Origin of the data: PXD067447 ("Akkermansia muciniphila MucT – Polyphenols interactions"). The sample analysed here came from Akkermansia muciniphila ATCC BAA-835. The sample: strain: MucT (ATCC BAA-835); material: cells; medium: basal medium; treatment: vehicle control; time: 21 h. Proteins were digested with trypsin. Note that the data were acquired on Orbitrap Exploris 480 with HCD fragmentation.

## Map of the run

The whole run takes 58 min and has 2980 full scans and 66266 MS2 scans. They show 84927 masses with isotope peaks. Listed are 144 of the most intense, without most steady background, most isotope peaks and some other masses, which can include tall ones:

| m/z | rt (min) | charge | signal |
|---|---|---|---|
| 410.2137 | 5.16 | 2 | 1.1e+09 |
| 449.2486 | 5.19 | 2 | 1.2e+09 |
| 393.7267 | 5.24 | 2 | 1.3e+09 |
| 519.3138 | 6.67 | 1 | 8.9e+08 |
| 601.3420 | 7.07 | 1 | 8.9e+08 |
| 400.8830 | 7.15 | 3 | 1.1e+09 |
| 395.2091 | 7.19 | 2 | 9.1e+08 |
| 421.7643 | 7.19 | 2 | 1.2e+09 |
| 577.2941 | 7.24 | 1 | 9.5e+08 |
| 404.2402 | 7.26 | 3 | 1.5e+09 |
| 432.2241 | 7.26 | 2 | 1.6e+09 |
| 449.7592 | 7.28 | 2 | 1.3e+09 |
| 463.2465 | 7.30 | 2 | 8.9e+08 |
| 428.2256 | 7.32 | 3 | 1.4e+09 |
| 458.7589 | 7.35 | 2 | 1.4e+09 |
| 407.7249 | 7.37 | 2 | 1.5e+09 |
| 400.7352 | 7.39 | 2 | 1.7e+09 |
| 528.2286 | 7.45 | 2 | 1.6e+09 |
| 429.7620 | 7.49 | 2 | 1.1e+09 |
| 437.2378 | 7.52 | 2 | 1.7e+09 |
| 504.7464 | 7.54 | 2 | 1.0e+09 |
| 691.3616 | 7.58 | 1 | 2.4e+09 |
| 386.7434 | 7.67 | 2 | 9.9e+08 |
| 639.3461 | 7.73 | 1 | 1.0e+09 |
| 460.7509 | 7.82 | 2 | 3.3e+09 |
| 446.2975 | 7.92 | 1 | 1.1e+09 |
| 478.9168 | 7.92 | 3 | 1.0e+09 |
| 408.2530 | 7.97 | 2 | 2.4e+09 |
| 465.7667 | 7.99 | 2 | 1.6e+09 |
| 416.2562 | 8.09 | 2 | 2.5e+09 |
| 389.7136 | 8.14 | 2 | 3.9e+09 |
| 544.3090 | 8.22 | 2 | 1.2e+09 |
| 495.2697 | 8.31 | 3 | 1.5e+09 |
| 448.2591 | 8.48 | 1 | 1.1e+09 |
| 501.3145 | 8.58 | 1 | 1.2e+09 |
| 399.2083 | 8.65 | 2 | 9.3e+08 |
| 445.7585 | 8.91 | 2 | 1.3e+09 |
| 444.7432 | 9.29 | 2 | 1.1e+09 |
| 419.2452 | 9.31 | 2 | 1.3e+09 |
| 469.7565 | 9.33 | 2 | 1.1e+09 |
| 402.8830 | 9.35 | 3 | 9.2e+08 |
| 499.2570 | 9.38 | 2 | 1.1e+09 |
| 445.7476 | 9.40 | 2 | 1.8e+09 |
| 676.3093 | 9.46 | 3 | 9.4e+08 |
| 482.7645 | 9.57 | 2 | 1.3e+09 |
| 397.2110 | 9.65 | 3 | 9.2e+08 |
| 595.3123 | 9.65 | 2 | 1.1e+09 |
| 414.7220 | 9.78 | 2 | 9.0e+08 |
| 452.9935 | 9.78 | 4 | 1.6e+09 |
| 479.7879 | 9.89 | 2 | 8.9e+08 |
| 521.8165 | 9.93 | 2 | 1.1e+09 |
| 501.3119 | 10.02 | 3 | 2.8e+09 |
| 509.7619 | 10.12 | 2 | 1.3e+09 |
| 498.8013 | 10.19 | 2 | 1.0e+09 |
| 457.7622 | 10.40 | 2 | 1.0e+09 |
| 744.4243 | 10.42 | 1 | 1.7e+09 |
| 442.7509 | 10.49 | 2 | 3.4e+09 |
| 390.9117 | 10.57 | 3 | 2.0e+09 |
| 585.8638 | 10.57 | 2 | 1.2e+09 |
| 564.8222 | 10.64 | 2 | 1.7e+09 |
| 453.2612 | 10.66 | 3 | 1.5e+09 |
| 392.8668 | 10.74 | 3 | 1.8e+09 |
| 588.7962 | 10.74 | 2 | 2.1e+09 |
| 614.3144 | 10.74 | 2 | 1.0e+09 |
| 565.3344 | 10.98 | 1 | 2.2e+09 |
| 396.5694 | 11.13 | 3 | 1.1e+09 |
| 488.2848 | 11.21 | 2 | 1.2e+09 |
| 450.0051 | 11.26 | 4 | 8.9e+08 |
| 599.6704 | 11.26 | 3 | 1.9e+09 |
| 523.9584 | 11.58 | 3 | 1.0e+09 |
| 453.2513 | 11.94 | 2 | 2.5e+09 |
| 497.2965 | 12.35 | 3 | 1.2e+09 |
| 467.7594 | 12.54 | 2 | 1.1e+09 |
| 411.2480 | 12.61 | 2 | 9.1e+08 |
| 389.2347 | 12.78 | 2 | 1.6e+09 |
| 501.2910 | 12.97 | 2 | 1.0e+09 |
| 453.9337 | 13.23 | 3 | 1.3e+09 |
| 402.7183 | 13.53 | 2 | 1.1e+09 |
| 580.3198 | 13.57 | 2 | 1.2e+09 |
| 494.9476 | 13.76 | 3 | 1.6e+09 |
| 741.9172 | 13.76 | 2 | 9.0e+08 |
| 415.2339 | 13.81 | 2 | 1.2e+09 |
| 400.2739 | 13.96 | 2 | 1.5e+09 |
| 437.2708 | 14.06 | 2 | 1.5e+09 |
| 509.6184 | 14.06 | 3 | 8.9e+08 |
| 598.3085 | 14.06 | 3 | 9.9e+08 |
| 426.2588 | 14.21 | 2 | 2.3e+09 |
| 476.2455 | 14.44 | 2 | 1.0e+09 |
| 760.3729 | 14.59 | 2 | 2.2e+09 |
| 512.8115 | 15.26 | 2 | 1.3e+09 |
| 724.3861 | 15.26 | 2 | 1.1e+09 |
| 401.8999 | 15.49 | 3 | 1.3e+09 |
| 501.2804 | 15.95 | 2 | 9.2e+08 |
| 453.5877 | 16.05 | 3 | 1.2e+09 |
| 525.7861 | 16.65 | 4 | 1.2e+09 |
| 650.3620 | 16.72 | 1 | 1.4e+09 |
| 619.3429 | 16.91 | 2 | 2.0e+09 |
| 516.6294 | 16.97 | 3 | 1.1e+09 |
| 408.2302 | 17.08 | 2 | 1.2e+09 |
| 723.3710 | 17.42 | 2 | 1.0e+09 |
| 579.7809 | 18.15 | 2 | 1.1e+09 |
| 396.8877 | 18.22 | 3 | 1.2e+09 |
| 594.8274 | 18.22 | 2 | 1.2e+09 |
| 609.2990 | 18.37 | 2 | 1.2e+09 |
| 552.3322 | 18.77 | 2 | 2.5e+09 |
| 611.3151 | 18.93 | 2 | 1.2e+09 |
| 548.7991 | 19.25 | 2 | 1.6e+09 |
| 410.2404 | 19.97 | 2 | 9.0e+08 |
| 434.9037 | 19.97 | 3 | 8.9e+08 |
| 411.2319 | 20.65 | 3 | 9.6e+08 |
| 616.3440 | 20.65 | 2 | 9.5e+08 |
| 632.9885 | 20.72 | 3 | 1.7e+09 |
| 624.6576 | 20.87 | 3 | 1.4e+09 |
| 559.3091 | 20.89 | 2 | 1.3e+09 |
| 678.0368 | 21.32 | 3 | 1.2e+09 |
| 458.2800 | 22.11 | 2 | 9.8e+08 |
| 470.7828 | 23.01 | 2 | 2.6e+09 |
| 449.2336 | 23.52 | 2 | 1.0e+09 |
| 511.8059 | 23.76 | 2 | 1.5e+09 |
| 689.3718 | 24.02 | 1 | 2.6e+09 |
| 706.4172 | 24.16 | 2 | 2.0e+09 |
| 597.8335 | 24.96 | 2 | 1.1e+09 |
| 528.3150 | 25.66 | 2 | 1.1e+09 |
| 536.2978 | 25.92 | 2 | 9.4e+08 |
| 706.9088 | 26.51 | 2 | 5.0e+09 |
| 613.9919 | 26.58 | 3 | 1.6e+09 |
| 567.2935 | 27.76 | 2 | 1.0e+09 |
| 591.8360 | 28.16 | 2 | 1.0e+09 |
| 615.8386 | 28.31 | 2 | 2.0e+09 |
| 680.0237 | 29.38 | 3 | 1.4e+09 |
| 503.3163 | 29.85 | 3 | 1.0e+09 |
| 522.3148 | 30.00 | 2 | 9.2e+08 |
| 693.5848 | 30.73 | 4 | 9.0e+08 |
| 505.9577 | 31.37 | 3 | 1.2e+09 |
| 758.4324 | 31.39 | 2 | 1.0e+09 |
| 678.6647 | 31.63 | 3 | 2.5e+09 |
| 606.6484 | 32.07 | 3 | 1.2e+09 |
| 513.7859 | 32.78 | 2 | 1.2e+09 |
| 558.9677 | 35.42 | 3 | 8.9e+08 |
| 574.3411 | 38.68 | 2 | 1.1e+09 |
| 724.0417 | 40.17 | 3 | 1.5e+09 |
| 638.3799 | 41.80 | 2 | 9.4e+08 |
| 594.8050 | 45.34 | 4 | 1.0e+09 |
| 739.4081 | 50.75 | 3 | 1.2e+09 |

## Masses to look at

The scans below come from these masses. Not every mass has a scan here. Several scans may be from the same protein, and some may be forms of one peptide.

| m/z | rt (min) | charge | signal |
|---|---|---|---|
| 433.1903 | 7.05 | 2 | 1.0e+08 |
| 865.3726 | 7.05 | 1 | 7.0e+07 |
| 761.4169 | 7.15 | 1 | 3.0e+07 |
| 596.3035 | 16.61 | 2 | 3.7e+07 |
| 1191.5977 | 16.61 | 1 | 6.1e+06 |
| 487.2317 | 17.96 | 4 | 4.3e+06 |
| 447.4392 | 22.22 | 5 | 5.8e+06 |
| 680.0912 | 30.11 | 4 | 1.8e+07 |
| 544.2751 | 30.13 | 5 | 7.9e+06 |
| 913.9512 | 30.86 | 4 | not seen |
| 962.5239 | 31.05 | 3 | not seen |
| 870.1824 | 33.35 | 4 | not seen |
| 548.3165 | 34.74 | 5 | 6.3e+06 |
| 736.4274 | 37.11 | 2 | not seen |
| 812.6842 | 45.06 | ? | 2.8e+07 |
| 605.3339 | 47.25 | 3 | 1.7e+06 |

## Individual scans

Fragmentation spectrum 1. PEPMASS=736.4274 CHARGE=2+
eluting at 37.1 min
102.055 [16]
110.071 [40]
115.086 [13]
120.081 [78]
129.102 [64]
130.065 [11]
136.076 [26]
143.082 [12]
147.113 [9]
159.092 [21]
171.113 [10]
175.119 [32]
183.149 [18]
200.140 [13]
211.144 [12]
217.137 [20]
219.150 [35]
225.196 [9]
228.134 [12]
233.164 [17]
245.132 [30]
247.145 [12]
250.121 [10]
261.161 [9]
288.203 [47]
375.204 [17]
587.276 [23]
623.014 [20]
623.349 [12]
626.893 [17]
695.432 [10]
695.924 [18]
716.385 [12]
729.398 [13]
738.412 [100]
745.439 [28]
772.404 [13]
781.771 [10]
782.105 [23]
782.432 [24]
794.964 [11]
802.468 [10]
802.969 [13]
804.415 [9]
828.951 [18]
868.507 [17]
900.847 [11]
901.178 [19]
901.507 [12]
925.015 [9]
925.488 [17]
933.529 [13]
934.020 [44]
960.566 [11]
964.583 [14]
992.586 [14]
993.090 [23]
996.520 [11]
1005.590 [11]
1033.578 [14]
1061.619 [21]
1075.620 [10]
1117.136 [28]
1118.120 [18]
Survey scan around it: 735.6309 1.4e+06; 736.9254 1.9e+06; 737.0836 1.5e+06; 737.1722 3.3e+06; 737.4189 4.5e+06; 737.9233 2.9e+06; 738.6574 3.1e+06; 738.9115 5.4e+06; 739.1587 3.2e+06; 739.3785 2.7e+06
Explained peaks: -
ID: none found

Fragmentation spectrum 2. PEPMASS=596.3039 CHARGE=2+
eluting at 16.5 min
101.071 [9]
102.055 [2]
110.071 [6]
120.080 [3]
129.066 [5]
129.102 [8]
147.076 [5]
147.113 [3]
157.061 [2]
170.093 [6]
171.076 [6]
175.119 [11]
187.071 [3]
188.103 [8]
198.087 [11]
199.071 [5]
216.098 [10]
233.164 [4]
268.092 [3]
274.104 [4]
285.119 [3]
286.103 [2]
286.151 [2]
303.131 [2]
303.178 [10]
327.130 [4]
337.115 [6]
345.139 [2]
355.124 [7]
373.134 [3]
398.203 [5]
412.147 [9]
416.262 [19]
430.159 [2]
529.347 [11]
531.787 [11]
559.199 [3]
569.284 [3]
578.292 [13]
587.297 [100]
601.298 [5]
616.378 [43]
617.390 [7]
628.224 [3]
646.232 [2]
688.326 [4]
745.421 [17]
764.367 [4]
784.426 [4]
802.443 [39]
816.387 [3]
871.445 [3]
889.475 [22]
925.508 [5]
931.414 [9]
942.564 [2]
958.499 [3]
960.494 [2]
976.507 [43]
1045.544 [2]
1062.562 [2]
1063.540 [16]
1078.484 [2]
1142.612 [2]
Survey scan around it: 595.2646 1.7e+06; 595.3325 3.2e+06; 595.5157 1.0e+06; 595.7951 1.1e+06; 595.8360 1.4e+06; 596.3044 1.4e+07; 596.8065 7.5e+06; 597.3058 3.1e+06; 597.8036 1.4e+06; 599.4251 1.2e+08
Explained peaks: [(101.071, "a1"), (102.055, "E immonium"), (175.119, "y1"), (187.071, "internal GE"), (188.103, "a2"), (198.087, "b2-18"), (199.071, "b2-17"), (216.098, "b2"), (274.104, "internal SGE"), (285.119, "b3-18"), (286.103, "b3-17"), (286.151, "y2-17"), (303.131, "b3"), (303.178, "y2"), (373.134, "b4-17"), (416.262, "y3"), (430.159, "b5-17"), (529.347, "y4"), (559.199, "b6-17"), (587.297, "precursor-18^2+"), (616.378, "y5"), (646.232, "b7-17"), (745.421, "y6"), (784.426, "y7-18"), (802.443, "y7"), (889.475, "y8"), (958.499, "y9-18"), (976.507, "y9"), (1063.540, "y10")]
ID: QSSSGESLLQR
ID confidence: secure
Source protein: General substrate transporter (Amuc_0419, B2UNE5)

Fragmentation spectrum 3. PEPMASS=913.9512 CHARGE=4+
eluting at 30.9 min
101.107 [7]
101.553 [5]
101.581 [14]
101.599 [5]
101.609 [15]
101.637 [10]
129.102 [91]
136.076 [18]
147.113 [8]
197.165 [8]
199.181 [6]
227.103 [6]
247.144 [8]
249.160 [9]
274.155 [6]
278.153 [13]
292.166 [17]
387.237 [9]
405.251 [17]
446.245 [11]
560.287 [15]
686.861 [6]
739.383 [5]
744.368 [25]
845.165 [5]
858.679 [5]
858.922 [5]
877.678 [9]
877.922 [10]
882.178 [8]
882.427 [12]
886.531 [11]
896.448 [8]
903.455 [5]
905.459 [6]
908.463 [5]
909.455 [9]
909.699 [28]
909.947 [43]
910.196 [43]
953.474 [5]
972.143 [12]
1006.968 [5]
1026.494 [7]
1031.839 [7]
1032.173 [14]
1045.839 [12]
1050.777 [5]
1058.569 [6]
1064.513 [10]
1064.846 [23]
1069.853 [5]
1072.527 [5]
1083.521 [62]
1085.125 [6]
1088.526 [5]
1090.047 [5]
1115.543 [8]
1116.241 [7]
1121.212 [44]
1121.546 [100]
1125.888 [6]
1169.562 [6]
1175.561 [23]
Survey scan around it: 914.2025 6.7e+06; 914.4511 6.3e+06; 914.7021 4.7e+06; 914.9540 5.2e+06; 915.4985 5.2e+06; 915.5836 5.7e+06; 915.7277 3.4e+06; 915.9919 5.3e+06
Explained peaks: -
ID: no confident match

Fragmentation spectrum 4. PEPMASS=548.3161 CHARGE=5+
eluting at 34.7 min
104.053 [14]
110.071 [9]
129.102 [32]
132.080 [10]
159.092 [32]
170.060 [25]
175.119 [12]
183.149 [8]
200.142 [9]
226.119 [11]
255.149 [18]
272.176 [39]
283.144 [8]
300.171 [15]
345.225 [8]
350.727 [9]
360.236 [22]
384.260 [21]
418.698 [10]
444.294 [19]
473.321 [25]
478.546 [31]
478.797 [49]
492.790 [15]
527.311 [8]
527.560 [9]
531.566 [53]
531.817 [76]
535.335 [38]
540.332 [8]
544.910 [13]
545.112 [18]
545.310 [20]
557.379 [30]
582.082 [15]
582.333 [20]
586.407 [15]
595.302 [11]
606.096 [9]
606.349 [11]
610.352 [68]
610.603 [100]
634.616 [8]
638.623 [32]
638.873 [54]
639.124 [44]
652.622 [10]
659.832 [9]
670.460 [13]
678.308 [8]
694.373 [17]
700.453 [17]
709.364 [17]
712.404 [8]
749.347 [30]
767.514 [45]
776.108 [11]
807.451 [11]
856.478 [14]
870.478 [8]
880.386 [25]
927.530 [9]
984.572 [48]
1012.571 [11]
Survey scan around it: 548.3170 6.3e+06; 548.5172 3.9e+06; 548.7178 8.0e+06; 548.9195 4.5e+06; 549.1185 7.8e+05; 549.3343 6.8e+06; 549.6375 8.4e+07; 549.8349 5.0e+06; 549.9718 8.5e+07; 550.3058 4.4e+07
Explained peaks: -
ID: unassigned

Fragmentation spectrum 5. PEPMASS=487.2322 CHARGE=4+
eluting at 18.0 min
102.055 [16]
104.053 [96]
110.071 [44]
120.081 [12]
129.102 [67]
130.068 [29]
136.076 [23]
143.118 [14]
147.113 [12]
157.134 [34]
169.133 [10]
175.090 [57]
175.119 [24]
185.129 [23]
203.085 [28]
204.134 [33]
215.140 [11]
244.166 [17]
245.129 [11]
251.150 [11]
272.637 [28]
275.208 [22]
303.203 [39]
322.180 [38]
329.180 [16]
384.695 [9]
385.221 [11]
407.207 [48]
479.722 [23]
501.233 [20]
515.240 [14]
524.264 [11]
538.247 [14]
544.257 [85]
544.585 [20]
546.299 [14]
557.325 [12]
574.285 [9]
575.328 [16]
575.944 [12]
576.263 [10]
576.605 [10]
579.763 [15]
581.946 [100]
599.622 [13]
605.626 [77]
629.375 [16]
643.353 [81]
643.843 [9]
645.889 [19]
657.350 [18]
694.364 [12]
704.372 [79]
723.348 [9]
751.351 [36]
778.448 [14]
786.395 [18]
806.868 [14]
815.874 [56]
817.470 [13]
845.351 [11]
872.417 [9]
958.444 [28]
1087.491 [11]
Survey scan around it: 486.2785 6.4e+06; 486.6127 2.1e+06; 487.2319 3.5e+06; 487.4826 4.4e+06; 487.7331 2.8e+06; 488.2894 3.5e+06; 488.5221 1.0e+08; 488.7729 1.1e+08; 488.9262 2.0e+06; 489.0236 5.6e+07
Explained peaks: [(102.055, "E immonium"), (104.053, "M immonium"), (110.071, "H immonium"), (136.076, "Y immonium"), (157.134, "internal AL-28"), (175.090, "a2"), (175.119, "y1"), (185.129, "internal AL"), (203.085, "b2"), (251.150, "internal LH"), (272.637, "y4^2+"), (329.180, "y5^2+"), (384.695, "y6-18^2+"), (407.207, "y3"), (479.722, "y8^2+"), (501.233, "y12^3+"), (581.946, "y14^3+"), (605.626, "y15^3+"), (657.350, "y5"), (751.351, "y12^2+"), (786.395, "y6"), (806.868, "y13-18^2+"), (815.874, "y13^2+"), (872.417, "y14^2+"), (958.444, "y8")]
ID: MALESRHYGDELHTMR
ID confidence: secure
Source protein: tRNA-dihydrouridine synthase (Amuc_1587, B2ULM0)

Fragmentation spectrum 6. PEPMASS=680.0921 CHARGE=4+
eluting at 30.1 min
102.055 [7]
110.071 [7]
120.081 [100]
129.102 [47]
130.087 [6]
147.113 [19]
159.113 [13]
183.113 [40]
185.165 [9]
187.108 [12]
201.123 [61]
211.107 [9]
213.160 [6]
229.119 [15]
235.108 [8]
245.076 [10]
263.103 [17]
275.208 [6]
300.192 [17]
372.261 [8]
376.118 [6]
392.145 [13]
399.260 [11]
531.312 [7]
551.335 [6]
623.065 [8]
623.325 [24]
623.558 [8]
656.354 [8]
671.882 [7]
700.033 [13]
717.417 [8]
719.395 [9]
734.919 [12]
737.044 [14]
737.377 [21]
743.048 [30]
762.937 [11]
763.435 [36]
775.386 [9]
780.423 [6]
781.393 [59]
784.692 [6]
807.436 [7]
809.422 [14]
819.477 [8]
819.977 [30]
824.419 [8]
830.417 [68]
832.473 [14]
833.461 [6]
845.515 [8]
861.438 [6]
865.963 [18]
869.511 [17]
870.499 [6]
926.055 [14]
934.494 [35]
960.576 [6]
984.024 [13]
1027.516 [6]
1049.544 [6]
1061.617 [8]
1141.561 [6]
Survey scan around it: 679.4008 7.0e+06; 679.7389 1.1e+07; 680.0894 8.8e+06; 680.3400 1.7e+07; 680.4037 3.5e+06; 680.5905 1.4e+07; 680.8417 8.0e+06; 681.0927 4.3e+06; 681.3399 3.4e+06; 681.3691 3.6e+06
Explained peaks: [(102.055, "a1"), (110.071, "H immonium"), (120.081, "F immonium"), (129.102, "y1-18"), (130.087, "y1-17"), (147.113, "y1"), (201.123, "a2"), (211.107, "b2-18"), (229.119, "b2"), (235.108, "internal FD-28"), (245.076, "internal DE"), (263.103, "internal FD"), (275.208, "y2"), (376.118, "internal DEM"), (392.145, "internal FDE"), (551.335, "y9^2+"), (623.065, "y20^4+"), (623.325, "y15^3+"), (656.354, "y16^3+"), (700.033, "y17^3+"), (717.417, "y6"), (743.048, "y18^3+"), (781.393, "y19^3+"), (809.422, "y13^2+"), (830.417, "y20^3+"), (845.515, "y7"), (865.963, "y14^2+"), (934.494, "y15^2+"), (984.024, "y16^2+"), (1049.544, "y17^2+")]
ID: EVFDEMVHIEEEEKQKAEELKK
ID confidence: secure
Source protein: General substrate transporter (Amuc_0419, B2UNE5)

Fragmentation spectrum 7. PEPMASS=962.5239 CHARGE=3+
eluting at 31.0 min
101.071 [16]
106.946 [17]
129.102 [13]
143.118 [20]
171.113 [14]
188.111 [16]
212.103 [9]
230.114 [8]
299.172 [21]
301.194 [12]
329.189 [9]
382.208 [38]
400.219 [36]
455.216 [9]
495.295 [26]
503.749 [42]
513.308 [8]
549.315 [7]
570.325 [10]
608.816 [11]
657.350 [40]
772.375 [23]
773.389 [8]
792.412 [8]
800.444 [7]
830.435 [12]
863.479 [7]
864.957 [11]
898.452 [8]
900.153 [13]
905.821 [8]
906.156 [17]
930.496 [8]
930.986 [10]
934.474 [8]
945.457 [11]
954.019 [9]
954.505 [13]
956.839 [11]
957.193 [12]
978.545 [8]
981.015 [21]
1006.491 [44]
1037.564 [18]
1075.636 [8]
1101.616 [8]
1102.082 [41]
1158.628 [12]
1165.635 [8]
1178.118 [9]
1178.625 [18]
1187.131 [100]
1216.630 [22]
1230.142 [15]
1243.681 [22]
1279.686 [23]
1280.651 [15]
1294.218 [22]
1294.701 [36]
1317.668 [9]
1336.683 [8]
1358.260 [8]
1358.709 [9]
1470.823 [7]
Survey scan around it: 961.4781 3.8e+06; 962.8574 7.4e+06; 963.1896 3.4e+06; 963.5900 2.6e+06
Explained peaks: -
ID: unknown

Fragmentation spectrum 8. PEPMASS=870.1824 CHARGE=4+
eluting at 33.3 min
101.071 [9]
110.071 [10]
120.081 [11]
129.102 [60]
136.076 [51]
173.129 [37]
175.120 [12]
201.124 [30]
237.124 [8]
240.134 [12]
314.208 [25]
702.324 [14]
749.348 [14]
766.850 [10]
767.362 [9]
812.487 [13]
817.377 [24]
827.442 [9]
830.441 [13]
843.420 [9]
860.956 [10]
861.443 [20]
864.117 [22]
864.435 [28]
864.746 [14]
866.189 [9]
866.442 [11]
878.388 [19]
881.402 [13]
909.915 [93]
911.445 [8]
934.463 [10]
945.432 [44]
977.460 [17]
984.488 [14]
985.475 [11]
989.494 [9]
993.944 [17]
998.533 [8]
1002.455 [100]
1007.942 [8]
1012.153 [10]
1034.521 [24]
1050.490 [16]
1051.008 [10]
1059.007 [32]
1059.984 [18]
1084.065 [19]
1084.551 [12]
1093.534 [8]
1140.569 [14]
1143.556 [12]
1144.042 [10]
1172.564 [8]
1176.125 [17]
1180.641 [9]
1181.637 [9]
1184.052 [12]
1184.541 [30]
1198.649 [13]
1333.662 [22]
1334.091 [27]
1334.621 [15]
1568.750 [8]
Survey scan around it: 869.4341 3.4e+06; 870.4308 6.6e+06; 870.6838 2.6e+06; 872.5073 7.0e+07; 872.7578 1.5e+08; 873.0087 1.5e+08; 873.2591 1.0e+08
Explained peaks: [(101.071, "Q immonium"), (136.076, "Y immonium"), (173.129, "a2"), (175.120, "y1"), (201.124, "b2"), (314.208, "b3"), (702.324, "y11^2+"), (766.850, "y12^2+"), (812.487, "b8"), (817.377, "y13^2+"), (830.441, "b16^2+"), (881.402, "y14^2+"), (909.915, "y15^2+"), (934.463, "y7"), (945.432, "y16^2+"), (993.944, "y17-17^2+"), (1002.455, "y17^2+"), (1050.490, "y18-17^2+"), (1059.007, "y18^2+"), (1180.641, "b12-18"), (1181.637, "b12-17"), (1184.052, "y20^2+"), (1198.649, "b12")]
ID: SIIIDAKAPMASYLNAGQTENPEERSQWMAR
ID confidence: secure
Source protein: DNA recombination protein RmuC (Amuc_0178, B2ULX8)

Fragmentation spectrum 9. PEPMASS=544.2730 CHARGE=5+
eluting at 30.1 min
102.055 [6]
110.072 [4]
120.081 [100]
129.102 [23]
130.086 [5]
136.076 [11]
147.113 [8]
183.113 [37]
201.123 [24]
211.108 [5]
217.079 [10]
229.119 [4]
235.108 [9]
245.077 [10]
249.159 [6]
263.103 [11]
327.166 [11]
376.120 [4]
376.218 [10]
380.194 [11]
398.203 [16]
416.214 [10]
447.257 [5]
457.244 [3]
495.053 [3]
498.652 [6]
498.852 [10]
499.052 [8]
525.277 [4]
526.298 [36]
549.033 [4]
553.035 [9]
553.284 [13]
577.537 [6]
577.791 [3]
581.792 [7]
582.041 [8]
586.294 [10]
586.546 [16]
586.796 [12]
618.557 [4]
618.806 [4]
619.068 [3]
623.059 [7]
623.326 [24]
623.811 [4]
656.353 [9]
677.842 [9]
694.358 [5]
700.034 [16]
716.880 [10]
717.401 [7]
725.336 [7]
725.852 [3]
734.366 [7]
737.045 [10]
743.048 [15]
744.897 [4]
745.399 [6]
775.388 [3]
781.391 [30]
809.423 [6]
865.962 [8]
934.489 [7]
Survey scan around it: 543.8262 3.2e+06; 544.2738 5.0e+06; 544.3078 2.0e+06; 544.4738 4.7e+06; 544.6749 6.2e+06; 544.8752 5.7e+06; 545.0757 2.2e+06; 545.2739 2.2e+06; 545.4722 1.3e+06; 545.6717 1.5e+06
The same neutral mass as scan 6, in a different charge state and at about the same time. The peaks in common include that scan's y13^2+, y14^2+, y15^2+, y15^3+, y16^3+, y17^3+, y18^3+ and y19^3+.
Explained peaks: [(102.055, "a1"), (110.072, "H immonium"), (120.081, "F immonium"), (129.102, "y1-18"), (130.086, "y1-17"), (147.113, "y1"), (201.123, "a2"), (211.108, "b2-18"), (229.119, "b2"), (235.108, "internal FD-28"), (245.077, "internal DE"), (263.103, "internal FD"), (376.120, "internal DEM"), (380.194, "internal HIE"), (457.244, "internal QKAE"), (498.652, "y20^5+"), (498.852, "y20^5+ isotope"), (499.052, "y20^5+ 2nd isotope"), (623.326, "y15^3+"), (656.353, "y16^3+"), (700.034, "y17^3+"), (743.048, "y18^3+"), (744.897, "y12^2+"), (745.399, "y12^2+ isotope"), (781.391, "y19^3+"), (809.423, "y13^2+"), (865.962, "y14^2+"), (934.489, "y15^2+")]
ID: EVFDEMVHIEEEEKQKAEELKK
ID confidence: secure
Source protein: General substrate transporter (Amuc_0419, B2UNE5)

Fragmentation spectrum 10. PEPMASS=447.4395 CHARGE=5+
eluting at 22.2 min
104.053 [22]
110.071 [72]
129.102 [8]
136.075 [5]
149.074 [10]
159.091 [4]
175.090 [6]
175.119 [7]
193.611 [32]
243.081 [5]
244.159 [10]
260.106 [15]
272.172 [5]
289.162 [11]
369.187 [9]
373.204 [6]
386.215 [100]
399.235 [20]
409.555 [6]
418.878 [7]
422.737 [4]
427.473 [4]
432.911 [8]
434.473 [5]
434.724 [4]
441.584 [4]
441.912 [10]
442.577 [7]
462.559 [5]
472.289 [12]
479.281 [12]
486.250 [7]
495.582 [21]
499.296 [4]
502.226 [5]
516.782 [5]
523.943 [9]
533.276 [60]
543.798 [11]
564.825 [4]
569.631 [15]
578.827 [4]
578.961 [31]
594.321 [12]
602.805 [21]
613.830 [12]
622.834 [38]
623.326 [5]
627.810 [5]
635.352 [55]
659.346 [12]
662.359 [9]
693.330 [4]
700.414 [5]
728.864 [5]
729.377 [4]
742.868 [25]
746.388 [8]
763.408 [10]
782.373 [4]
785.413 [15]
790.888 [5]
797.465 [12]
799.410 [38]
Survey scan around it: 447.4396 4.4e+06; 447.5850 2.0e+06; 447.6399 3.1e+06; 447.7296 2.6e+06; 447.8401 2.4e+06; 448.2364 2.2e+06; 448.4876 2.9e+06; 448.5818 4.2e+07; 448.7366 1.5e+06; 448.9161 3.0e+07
Explained peaks: [(104.053, "M immonium"), (110.071, "H immonium"), (175.119, "y1"), (193.611, "y4^2+"), (289.162, "y3"), (369.187, "y4-17"), (386.215, "y4"), (418.878, "b10^3+"), (462.559, "b11^3+"), (495.582, "b12^3+"), (499.296, "y5"), (502.226, "b4"), (533.276, "b13^3+"), (578.961, "b14^3+"), (627.810, "b10^2+"), (693.330, "b11^2+"), (742.868, "b12^2+"), (799.410, "b13^2+")]
ID: SREEERVRPDMVIHLPGGR
ID confidence: secure
Source protein: DNA recombination protein RmuC (Amuc_0178, B2ULX8)

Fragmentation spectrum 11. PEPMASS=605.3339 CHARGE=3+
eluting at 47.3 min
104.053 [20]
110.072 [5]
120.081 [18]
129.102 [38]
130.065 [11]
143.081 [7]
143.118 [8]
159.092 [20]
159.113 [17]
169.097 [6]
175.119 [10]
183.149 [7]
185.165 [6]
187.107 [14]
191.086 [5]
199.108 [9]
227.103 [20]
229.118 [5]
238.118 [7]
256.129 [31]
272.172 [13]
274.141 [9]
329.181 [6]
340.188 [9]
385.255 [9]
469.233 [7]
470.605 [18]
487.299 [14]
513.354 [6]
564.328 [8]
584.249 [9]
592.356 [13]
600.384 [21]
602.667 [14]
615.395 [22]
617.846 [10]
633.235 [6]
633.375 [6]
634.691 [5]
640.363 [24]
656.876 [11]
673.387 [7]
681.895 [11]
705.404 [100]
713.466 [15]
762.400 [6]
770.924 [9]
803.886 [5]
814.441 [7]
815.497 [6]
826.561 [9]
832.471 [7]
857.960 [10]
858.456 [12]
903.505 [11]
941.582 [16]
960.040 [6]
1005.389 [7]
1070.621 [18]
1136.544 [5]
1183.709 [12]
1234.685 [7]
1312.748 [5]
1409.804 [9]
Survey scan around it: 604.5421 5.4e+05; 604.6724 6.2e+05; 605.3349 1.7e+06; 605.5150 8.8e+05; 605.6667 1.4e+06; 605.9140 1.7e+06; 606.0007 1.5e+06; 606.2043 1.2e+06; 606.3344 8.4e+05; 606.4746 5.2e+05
Explained peaks: [(104.053, "M immonium"), (159.113, "a2"), (169.097, "b2-18"), (175.119, "y1"), (187.107, "b2"), (199.108, "internal PE-28"), (227.103, "internal PE"), (229.118, "internal DL"), (256.129, "b3-18"), (272.172, "y2"), (274.141, "b3"), (340.188, "internal PEL"), (385.255, "y3"), (469.233, "internal PELE"), (513.354, "y4"), (592.356, "y10^2+"), (600.384, "y5"), (656.876, "y11^2+"), (705.404, "y12^2+"), (713.466, "y6"), (770.924, "y13^2+"), (814.441, "y14^2+"), (826.561, "y7"), (857.960, "y15^2+"), (858.456, "y15^2+ isotope"), (941.582, "y8"), (1070.621, "y9"), (1183.709, "y10"), (1312.748, "y11"), (1409.804, "y12")]
ID: VSSMPELEDLLSKLPR
ID confidence: probable
Source protein: tRNA-dihydrouridine synthase (Amuc_1587, B2ULM0)

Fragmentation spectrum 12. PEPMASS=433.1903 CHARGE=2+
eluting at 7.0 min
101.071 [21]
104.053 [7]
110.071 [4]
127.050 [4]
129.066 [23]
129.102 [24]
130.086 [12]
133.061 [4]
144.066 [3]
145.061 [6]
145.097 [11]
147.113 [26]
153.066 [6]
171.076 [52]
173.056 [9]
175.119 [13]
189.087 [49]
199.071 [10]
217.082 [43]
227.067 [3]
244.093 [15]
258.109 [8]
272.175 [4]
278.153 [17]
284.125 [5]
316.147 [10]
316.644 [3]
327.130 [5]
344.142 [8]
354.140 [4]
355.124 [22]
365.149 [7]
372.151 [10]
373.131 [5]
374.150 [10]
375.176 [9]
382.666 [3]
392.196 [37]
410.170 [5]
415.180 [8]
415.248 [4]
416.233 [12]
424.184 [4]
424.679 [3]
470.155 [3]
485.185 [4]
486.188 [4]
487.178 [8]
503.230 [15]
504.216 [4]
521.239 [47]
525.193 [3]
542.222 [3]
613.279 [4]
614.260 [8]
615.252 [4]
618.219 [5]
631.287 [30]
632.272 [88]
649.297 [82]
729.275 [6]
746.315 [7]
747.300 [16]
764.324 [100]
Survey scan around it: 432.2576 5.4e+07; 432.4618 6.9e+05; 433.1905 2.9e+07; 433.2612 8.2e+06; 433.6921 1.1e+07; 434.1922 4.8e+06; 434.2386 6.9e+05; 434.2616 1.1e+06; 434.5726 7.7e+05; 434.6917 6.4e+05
Explained peaks: [(101.071, "Q immonium"), (104.053, "M immonium"), (129.102, "y1-18"), (130.086, "y1-17"), (147.113, "y1"), (189.087, "a2"), (199.071, "b2-18"), (217.082, "b2"), (244.093, "internal DQ"), (258.109, "internal QE"), (278.153, "y2"), (316.147, "y5-18^2+"), (327.130, "b3-18"), (354.140, "internal QEN-18"), (372.151, "internal QEN"), (374.150, "y6-17^2+"), (382.666, "y6^2+"), (392.196, "y3"), (424.184, "precursor-18^2+"), (424.679, "precursor-17^2+"), (487.178, "internal DQEN"), (503.230, "y4-18"), (504.216, "y4-17"), (521.239, "y4"), (631.287, "y5-18"), (632.272, "y5-17"), (649.297, "y5"), (746.315, "y6-18"), (747.300, "y6-17"), (764.324, "y6")]
ID: TDQENMK
ID confidence: secure
Source protein: General substrate transporter (Amuc_0419, B2UNE5)

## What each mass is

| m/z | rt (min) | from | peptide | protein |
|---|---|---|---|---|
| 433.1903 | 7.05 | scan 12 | TDQENMK | General substrate transporter (B2UNE5) |
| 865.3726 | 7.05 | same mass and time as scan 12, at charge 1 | TDQENMK | General substrate transporter (B2UNE5) |
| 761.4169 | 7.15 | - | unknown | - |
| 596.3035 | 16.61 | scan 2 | QSSSGESLLQR | General substrate transporter (B2UNE5) |
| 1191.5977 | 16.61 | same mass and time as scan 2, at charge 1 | QSSSGESLLQR | General substrate transporter (B2UNE5) |
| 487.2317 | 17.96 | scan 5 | MALESRHYGDELHTMR | tRNA-dihydrouridine synthase (B2ULM0) |
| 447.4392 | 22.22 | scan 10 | SREEERVRPDMVIHLPGGR | DNA recombination protein RmuC (B2ULX8) |
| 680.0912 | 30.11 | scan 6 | EVFDEMVHIEEEEKQKAEELKK | General substrate transporter (B2UNE5) |
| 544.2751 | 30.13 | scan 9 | EVFDEMVHIEEEEKQKAEELKK | General substrate transporter (B2UNE5) |
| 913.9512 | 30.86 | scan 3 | unknown | - |
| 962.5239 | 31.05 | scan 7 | unknown | - |
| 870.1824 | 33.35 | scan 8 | SIIIDAKAPMASYLNAGQTENPEERSQWMAR | DNA recombination protein RmuC (B2ULX8) |
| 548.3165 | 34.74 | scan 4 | unknown | - |
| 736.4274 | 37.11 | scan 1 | unknown | - |
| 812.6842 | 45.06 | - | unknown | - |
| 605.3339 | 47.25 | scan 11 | VSSMPELEDLLSKLPR | tRNA-dihydrouridine synthase (B2ULM0) |

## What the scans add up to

- Scans 2, 6, 9 and 12: 3 peptides of General substrate transporter (Amuc_0419, B2UNE5). These scans cover residues 2-8 and 246-278 of its 653 residues.
- Scans 5 and 11: 2 peptides of tRNA-dihydrouridine synthase (Amuc_1587, B2ULM0). These scans cover residues 275-290 and 316-331 of its 334 residues.
- Scans 8 and 10: 2 peptides of DNA recombination protein RmuC (Amuc_0178, B2ULX8). These scans cover residues 198-247 of its 417 residues.